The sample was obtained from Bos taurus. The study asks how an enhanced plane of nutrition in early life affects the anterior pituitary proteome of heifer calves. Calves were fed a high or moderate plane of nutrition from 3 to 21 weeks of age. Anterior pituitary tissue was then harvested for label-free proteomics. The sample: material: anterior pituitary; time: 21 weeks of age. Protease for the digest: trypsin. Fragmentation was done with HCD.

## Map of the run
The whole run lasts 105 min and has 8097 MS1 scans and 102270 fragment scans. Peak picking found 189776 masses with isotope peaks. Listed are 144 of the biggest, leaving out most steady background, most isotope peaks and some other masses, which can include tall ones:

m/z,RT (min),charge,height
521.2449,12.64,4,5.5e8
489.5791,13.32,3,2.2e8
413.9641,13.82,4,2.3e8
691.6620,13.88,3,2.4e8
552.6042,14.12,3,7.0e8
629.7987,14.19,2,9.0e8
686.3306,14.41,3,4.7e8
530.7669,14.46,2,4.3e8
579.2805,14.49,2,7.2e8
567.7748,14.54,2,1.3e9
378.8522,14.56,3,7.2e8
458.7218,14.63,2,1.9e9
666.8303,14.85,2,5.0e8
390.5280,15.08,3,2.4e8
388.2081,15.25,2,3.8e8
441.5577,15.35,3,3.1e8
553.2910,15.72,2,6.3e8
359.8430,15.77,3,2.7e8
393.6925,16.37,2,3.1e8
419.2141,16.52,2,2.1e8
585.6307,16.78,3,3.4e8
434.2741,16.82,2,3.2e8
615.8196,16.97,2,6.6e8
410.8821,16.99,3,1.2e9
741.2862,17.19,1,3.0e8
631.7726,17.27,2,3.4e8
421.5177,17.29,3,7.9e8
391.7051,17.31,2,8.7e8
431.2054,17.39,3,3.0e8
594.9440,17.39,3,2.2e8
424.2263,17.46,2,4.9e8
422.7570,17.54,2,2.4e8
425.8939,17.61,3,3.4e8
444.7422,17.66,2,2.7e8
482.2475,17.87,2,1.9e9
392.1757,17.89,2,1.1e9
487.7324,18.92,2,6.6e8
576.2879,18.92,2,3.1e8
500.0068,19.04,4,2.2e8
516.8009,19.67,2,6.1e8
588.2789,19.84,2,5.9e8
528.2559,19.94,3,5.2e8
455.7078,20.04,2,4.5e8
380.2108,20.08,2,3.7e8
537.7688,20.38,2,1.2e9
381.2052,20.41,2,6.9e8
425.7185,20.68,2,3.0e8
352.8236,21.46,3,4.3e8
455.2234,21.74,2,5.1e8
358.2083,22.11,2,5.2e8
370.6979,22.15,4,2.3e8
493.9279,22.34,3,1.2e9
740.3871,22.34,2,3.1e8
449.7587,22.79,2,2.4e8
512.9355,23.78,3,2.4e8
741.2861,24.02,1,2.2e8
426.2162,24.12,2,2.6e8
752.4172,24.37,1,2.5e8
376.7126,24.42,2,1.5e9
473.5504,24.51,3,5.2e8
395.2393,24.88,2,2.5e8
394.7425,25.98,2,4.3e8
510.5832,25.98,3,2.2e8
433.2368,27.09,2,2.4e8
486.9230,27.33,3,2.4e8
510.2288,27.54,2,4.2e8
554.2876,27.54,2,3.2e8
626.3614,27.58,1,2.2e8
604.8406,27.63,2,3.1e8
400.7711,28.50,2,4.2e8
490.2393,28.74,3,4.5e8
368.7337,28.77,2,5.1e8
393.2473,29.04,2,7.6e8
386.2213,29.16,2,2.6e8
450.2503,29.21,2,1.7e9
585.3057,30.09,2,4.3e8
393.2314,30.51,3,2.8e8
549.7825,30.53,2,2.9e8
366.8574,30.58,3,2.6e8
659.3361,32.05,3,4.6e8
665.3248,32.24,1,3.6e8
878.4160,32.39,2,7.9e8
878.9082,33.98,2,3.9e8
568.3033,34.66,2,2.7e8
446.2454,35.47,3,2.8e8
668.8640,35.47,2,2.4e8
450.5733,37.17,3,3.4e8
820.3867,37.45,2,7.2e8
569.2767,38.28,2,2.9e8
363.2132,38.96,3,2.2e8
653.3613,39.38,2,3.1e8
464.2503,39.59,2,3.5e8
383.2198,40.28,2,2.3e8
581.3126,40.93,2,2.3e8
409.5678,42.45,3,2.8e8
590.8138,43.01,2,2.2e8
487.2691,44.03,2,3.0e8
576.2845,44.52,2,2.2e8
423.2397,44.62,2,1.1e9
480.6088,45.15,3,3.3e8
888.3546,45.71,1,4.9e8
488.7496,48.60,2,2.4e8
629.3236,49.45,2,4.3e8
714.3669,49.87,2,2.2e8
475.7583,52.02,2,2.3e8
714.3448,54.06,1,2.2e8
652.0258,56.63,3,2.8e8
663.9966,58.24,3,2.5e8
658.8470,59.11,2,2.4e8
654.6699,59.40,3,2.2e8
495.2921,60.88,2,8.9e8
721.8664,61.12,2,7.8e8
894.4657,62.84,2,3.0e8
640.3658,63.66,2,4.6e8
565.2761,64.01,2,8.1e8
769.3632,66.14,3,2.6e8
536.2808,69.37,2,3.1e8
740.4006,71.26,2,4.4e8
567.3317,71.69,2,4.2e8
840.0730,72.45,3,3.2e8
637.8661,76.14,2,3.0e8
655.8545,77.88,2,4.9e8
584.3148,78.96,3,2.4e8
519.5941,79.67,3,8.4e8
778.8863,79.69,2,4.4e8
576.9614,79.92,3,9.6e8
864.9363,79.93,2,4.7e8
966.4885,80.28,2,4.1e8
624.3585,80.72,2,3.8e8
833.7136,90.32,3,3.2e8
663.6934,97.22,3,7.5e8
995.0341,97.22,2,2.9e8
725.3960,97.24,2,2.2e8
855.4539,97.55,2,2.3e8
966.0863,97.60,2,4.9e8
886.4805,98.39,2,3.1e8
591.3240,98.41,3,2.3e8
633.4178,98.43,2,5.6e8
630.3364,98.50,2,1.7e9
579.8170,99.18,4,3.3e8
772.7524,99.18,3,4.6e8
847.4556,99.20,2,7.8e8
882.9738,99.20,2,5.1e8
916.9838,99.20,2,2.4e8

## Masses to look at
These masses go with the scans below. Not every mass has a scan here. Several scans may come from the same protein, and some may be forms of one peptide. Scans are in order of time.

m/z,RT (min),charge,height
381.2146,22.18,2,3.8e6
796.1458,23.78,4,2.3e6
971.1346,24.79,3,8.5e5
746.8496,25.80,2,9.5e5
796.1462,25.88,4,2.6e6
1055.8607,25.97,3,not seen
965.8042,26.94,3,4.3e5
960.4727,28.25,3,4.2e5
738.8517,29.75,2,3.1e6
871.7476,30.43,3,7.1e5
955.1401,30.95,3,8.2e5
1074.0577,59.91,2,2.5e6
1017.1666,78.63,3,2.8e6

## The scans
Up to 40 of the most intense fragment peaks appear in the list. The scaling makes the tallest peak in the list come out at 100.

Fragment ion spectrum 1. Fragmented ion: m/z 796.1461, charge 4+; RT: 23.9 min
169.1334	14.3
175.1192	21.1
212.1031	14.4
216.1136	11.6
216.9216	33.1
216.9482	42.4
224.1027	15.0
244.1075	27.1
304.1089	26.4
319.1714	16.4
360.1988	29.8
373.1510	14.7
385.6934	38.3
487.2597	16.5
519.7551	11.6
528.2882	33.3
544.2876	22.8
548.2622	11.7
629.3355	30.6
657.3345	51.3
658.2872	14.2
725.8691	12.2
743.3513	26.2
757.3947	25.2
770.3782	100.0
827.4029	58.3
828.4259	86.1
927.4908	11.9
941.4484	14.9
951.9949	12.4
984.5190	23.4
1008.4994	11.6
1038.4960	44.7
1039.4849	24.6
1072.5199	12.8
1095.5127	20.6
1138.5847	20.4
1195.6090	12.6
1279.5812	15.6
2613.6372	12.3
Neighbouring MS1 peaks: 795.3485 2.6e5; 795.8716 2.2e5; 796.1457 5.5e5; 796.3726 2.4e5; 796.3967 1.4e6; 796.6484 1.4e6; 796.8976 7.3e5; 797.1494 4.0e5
Top hit: GTKGPKGENGP[+15.9949]VGPTGPVGAAGPSGPNGP[+15.9949]P[+15.9949]GPAGSR
Estimated confidence: 15%
Other candidates: GTKGP[+15.9949]KGENGPVGPTGPVGAAGPSGPNGP[+15.9949]P[+15.9949]GPAGSR (15%); none of these (70%)
Protein: Collagen alpha-2(I) chain (COL1A2, P02465), if the peptide is right
Annotation, taking the likeliest candidate:
y_1+ 175.12
int PN 212.10
y_3+ 319.17
y_8++ 385.69
y_5+ 487.26
y_11++ 519.76
y_6+ 544.29
y_12++ 548.26
y_7+ 657.33
b_16++ 725.87
y_8+ 770.38
y_9+ 827.40
y_10+ 941.45
b_22++ 951.99
y_34+++ 1008.50
y_11+ 1038.50
b_25++ 1072.52
y_12+ 1095.51
b_12+ 1138.58
b_13+ 1195.61
y_14+ 1279.58

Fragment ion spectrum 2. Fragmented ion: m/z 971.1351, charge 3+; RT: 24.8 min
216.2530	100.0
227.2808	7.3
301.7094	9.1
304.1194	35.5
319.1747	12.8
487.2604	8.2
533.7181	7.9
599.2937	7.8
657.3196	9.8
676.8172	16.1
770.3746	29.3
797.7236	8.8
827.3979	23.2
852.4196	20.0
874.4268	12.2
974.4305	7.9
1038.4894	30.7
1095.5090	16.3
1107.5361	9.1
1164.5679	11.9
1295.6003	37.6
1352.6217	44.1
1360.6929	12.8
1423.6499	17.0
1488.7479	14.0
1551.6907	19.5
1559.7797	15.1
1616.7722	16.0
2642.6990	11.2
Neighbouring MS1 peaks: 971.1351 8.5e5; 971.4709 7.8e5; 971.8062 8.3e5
Top hit: GPKGENGP[+15.9949]VGPTGPVGAAGP[+15.9949]SGPNGP[+15.9949]P[+15.9949]GPAGSR
Estimated confidence: 20%
Other candidates: GP[+15.9949]KGENGPVGPTGPVGAAGP[+15.9949]SGPNGP[+15.9949]P[+15.9949]GPAGSR (15%); none of these (65%)
Protein: Collagen alpha-2(I) chain (COL1A2, P02465), if the peptide is right
Annotation, taking the likeliest candidate:
y_3+ 319.17
y_5+ 487.26
y_7+ 657.32
y_15++ 676.82
y_8+ 770.37
y_9+ 827.40
b_9+ 852.42
y_20++ 874.43
y_11+ 1038.49
y_12+ 1095.51
b_12+ 1107.54
b_13+ 1164.57
y_14+ 1295.60
y_15+ 1352.62
b_15+ 1360.69
y_16+ 1423.65
b_17+ 1488.75
y_18+ 1551.69
b_18+ 1559.78
b_19+ 1616.77

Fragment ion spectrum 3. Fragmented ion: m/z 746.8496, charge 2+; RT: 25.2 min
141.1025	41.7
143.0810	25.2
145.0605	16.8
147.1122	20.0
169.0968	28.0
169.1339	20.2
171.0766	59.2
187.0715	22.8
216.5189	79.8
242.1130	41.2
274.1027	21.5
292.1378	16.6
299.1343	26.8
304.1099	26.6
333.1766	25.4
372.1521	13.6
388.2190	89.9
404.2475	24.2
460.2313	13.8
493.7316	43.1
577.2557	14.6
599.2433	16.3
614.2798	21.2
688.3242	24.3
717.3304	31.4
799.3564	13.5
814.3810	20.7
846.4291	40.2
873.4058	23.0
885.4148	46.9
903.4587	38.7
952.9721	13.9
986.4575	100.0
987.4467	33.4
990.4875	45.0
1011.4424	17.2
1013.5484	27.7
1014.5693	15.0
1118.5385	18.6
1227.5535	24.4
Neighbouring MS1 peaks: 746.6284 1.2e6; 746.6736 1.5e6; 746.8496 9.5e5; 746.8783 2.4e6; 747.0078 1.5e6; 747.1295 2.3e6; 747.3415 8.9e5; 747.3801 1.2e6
Top hit: SGETGASGPP[+15.9949]GFVGEK
Estimated confidence: 70%
Other candidates: none of these (30%)
Protein: Collagen alpha-2(I) chain (COL1A2, P02465), if the peptide is right
Annotation:
b_2+ 145.06
y_1+ 147.11
b_3+ 274.10
y_3+ 333.18
y_8+ 846.43
y_9+ 903.46
y_10+ 990.49
y_12+ 1118.54

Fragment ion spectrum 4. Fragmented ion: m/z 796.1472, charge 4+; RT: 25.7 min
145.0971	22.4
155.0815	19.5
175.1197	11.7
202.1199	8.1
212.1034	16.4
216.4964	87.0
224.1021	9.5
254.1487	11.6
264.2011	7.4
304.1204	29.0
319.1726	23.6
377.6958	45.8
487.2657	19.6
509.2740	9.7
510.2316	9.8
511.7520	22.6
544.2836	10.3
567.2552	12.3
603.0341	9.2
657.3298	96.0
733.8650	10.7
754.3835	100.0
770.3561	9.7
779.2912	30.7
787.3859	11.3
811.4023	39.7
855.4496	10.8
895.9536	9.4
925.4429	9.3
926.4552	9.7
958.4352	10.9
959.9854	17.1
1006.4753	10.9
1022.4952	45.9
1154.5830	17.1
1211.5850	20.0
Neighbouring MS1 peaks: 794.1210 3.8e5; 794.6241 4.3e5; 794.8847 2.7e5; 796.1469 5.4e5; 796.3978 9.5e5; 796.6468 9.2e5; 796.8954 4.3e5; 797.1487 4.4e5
Top hit: GTKGP[+15.9949]KGENGP[+15.9949]VGPTGPVGAAGPSGPNGPP[+15.9949]GPAGSR
Estimated confidence: 30%
Other candidates: none of these (70%)
Protein: Collagen alpha-2(I) chain (COL1A2, P02465), if the peptide is right
Annotation:
int GP 155.08
y_1+ 175.12
int PN 212.10
int VGP 254.15
y_3+ 319.17
y_8++ 377.70
y_5+ 487.27
int PTGPVG 509.27
int PSGPNG 510.23
y_11++ 511.75
y_6+ 544.28
y_7+ 657.33
b_16++ 733.87
y_8+ 754.38
y_9+ 811.40
b_20++ 895.95
y_10+ 925.44
b_22++ 959.99
y_11+ 1022.50
b_12+ 1154.58
b_13+ 1211.59

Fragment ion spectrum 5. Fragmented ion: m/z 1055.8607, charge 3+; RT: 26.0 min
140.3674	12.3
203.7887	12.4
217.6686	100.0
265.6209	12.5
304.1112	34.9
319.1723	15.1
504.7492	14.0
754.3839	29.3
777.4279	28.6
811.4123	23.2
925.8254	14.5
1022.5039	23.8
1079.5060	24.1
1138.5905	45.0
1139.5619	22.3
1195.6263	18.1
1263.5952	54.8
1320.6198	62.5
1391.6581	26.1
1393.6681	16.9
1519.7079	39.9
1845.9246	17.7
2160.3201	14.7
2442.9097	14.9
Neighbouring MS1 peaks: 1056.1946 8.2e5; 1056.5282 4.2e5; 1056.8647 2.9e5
Top hit: GTKGP[+15.9949]KGENGPVGPTGPVGAAGPSGPNGPP[+15.9949]GPAGSR
Estimated confidence: 10%
Other candidates: GTKGPKGENGP[+15.9949]VGPTGPVGAAGPSGPNGPP[+15.9949]GPAGSR (10%); GTKGPKGENGPVGP[+15.9949]TGPVGAAGPSGPNGPP[+15.9949]GPAGSR (5%); GTKGPKGENGPVGPTGP[+15.9949]VGAAGPSGPNGPP[+15.9949]GPAGSR (5%); none of these (70%)
Protein: Collagen alpha-2(I) chain (COL1A2, P02465), if the peptide is right
Annotation, taking the likeliest candidate:
y_3+ 319.17
y_8+ 754.38
y_9+ 811.41
y_11+ 1022.50
y_12+ 1079.51
b_12+ 1138.59
b_13+ 1195.63
y_14+ 1263.60
y_15+ 1320.62
y_16+ 1391.66
y_18+ 1519.71
b_21+ 1845.92

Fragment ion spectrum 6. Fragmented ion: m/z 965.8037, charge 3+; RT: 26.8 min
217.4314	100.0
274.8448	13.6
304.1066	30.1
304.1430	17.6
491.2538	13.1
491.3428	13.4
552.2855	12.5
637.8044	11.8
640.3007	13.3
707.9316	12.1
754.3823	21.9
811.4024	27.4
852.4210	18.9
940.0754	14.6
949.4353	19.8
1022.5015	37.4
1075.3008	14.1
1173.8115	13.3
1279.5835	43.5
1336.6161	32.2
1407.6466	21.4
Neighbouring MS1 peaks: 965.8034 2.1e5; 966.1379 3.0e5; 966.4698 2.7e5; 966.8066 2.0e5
Top hit: GPKGENGP[+15.9949]VGPTGPVGAAGP[+15.9949]SGPNGPP[+15.9949]GPAGSR
Estimated confidence: 20%
Other candidates: GP[+15.9949]KGENGPVGPTGPVGAAGP[+15.9949]SGPNGPP[+15.9949]GPAGSR (5%); none of these (75%)
Protein: Collagen alpha-2(I) chain (COL1A2, P02465), if the peptide is right
Annotation, taking the likeliest candidate:
b_7+ 640.30
y_8+ 754.38
y_9+ 811.40
b_9+ 852.42
y_11+ 1022.50
y_14+ 1279.58
y_15+ 1336.62
y_16+ 1407.65

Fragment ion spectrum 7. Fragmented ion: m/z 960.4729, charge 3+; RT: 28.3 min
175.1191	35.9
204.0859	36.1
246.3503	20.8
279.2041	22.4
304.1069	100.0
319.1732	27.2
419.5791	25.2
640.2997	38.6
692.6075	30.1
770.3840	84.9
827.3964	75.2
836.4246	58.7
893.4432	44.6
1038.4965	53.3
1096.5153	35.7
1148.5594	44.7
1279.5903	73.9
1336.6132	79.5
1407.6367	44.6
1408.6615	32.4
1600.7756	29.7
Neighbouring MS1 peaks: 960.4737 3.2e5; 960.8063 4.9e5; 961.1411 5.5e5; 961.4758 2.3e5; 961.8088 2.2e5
Top hit: GPKGENGPVGPTGPVGAAGPSGPNGP[+15.9949]P[+15.9949]GPAGSR
Estimated confidence: 20%
Other candidates: GPKGENGPVGPTGPVGAAGPSGPNGPP[+15.9949]GP[+15.9949]AGSR (20%); none of these (60%)
Protein: Collagen alpha-2(I) chain (COL1A2, P02465), if the peptide is right
Annotation, taking the likeliest candidate:
y_1+ 175.12
y_3+ 319.17
b_7+ 640.30
y_8+ 770.38
y_9+ 827.40
b_9+ 836.42
b_10+ 893.44
y_11+ 1038.50
b_13+ 1148.56
y_14+ 1279.59
y_15+ 1336.61
y_16+ 1407.64

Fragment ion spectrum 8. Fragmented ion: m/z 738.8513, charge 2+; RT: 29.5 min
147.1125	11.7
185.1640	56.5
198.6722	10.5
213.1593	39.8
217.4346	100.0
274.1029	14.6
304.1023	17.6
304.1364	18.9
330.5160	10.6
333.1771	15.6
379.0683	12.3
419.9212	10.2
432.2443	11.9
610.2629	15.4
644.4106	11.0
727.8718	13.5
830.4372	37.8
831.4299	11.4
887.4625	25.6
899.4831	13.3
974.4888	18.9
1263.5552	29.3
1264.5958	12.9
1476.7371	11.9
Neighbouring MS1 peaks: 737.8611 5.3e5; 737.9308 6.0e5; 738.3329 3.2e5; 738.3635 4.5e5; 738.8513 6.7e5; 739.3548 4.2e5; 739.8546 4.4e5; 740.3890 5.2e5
Top hit: SGETGASGPPGFVGEK
Estimated confidence: 90%
Protein: Collagen alpha-2(I) chain (COL1A2, P02465)
Annotation:
y_1+ 147.11
b_3+ 274.10
y_3+ 333.18
y_4+ 432.24
y_8+ 830.44
y_9+ 887.46
y_10+ 974.49

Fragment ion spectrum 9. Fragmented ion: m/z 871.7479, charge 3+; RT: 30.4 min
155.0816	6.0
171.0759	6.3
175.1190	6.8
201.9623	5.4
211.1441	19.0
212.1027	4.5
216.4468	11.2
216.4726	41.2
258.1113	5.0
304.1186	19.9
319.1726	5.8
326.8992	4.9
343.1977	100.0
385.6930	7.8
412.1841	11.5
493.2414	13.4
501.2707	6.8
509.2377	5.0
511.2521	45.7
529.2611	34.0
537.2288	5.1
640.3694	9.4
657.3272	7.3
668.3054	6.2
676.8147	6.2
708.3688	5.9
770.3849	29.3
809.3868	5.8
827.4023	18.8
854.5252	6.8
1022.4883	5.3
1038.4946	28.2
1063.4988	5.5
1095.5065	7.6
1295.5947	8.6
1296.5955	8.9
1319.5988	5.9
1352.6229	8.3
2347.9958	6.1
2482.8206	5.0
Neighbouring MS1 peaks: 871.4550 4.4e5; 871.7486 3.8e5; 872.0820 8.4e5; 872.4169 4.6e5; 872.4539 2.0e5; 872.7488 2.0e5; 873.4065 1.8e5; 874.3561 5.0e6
Top hit: GENGPVGPTGPVGAAGP[+15.9949]SGPNGP[+15.9949]P[+15.9949]GPAGSR
Estimated confidence: 35%
Other candidates: none of these (65%)
Protein: Collagen alpha-2(I) chain (COL1A2, P02465), if the peptide is right
Annotation:
y_1+ 175.12
y_3+ 319.17
y_8++ 385.69
int P[+15.9949]P[+15.9949]GPAG 509.24
b_6-NH3+ 537.23
y_7+ 657.33
y_15-NH3++ 668.31
y_15++ 676.81
y_8+ 770.38
b_9+ 809.39
y_9+ 827.40
y_11+ 1038.49
y_12+ 1095.51
y_14+ 1295.59
y_14+ isotope 1296.60
y_15+ 1352.62

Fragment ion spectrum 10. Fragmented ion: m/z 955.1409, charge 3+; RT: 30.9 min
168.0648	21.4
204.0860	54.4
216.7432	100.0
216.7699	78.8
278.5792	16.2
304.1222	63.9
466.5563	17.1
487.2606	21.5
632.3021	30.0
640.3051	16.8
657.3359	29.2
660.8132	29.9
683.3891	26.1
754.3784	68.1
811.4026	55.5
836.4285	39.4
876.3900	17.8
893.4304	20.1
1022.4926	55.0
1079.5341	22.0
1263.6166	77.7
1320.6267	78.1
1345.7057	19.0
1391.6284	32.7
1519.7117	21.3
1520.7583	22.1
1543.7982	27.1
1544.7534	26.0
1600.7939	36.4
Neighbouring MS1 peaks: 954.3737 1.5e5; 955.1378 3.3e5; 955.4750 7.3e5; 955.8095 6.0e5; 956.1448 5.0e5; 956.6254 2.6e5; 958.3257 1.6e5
Top hit: GPKGENGPVGPTGPVGAAGPSGPNGPP[+15.9949]GPAGSR
Estimated confidence: 40%
Other candidates: none of these (60%)
Protein: Collagen alpha-2(I) chain (COL1A2, P02465), if the peptide is right
Annotation:
y_5+ 487.26
y_14++ 632.30
b_7+ 640.31
y_7+ 657.34
y_15++ 660.81
y_8+ 754.38
y_9+ 811.40
b_9+ 836.43
b_10+ 893.43
y_11+ 1022.49
y_12+ 1079.53
y_14+ 1263.62
y_15+ 1320.63
y_18+ 1519.71
b_18+ 1543.80
b_19+ 1600.79

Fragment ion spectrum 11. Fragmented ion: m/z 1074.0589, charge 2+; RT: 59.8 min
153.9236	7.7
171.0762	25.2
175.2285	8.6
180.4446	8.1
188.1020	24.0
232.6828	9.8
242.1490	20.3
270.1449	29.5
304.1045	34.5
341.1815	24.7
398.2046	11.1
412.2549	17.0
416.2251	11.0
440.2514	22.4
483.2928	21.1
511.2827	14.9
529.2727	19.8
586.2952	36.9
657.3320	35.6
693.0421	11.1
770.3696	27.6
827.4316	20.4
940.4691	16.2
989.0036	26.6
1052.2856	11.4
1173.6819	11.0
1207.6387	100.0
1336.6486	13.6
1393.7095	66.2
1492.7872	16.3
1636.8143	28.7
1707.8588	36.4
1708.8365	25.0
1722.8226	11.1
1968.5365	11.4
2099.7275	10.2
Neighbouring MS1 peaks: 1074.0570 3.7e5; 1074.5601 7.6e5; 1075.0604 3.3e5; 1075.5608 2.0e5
Top hit: GLP[+15.9949]GVAGSVGEP[+15.9949]GPLGIAGP[+15.9949]P[+15.9949]GAR
Estimated confidence: 70%
Other candidates: none of these (30%)
Protein: Collagen alpha-2(I) chain (COL1A2, P02465), if the peptide is right
Annotation:
int P[+15.9949]G 171.08
int GIA 242.15
int P[+15.9949]GV 270.14
b_4+ 341.18
int P[+15.9949]GVAG 398.20
a_5+ 412.25
y_4+ 416.23
b_5+ 440.25
a_6+ 483.29
b_6+ 511.28
y_5+ 529.27
y_6+ 586.30
y_7+ 657.33
y_9+ 827.43
b_11+ 940.47
y_22++ 989.00
y_13+ 1207.64
y_15+ 1393.71
y_16+ 1492.79
y_18+ 1636.81
y_19+ 1707.86

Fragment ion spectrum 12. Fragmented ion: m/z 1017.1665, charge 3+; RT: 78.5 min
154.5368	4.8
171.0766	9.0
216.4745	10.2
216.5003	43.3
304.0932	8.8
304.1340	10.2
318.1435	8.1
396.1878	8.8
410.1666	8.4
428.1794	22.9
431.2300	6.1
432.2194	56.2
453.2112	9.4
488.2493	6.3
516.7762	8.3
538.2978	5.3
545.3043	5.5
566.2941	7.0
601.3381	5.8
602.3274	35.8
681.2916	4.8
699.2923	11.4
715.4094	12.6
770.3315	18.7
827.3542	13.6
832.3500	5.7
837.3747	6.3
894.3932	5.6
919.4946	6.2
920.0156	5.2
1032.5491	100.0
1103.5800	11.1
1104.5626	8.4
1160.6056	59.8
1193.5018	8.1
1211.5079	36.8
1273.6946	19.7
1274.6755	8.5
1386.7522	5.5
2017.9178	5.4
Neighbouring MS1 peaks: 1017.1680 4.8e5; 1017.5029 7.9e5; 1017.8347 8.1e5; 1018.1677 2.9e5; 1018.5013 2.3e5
Top hit: GPSGEP[+15.9949]GTAGP[+15.9949]P[+15.9949]GTP[+15.9949]GPQGLLGAP[+15.9949]GFLGLP[+15.9949]GSR
Estimated confidence: 35%
Other candidates: none of these (65%)
Protein: Collagen alpha-2(I) chain (COL1A2, P02465), if the peptide is right
Annotation:
int P[+15.9949]G 171.08
int P[+15.9949]GF 318.14
int P[+15.9949]GPQ 396.19
b_5-H2O+ 410.17
b_5+ 428.18
int P[+15.9949]GFL 431.23
y_4+ 432.22
int P[+15.9949]GPQG 453.21
int P[+15.9949]GFLG 488.25
y_10++ 516.78
y_5+ 545.30
int P[+15.9949]GPQGL 566.29
int P[+15.9949]GFLGL 601.34
y_6+ 602.33
b_8-H2O+ 681.29
b_8+ 699.29
y_7+ 715.41
b_9+ 770.33
b_10+ 827.35
y_9+ 919.49
y_10+ 1032.55
y_11+ 1103.58
y_12+ 1160.61
b_14-H2O+ 1193.50
b_14+ 1211.51
y_13+ 1273.69
y_14+ 1386.75
b_23+ 2017.92

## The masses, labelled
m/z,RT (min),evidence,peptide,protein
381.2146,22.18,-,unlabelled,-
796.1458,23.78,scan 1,GTKGPKGENGP[+15.9949]VGPTGPVGAAGPSGPNGP[+15.9949]P[+15.9949]GPAGSR (only a guess),"COL1A2, if the peptide is right"
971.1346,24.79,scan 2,GPKGENGP[+15.9949]VGPTGPVGAAGP[+15.9949]SGPNGP[+15.9949]P[+15.9949]GPAGSR (only a guess),"COL1A2, if the peptide is right"
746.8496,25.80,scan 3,SGETGASGPP[+15.9949]GFVGEK (uncertain),"COL1A2, if the peptide is right"
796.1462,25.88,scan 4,GTKGP[+15.9949]KGENGP[+15.9949]VGPTGPVGAAGPSGPNGPP[+15.9949]GPAGSR (only a guess),"COL1A2, if the peptide is right"
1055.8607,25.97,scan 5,GTKGP[+15.9949]KGENGPVGPTGPVGAAGPSGPNGPP[+15.9949]GPAGSR (only a guess),"COL1A2, if the peptide is right"
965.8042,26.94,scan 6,GPKGENGP[+15.9949]VGPTGPVGAAGP[+15.9949]SGPNGPP[+15.9949]GPAGSR (only a guess),"COL1A2, if the peptide is right"
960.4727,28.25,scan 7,GPKGENGPVGPTGPVGAAGPSGPNGP[+15.9949]P[+15.9949]GPAGSR (only a guess),"COL1A2, if the peptide is right"
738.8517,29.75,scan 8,SGETGASGPPGFVGEK,COL1A2
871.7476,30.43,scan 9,GENGPVGPTGPVGAAGP[+15.9949]SGPNGP[+15.9949]P[+15.9949]GPAGSR (only a guess),"COL1A2, if the peptide is right"
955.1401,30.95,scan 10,GPKGENGPVGPTGPVGAAGPSGPNGPP[+15.9949]GPAGSR (only a guess),"COL1A2, if the peptide is right"
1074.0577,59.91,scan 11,GLP[+15.9949]GVAGSVGEP[+15.9949]GPLGIAGP[+15.9949]P[+15.9949]GAR (uncertain),"COL1A2, if the peptide is right"
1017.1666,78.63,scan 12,GPSGEP[+15.9949]GTAGP[+15.9949]P[+15.9949]GTP[+15.9949]GPQGLLGAP[+15.9949]GFLGLP[+15.9949]GSR (only a guess),"COL1A2, if the peptide is right"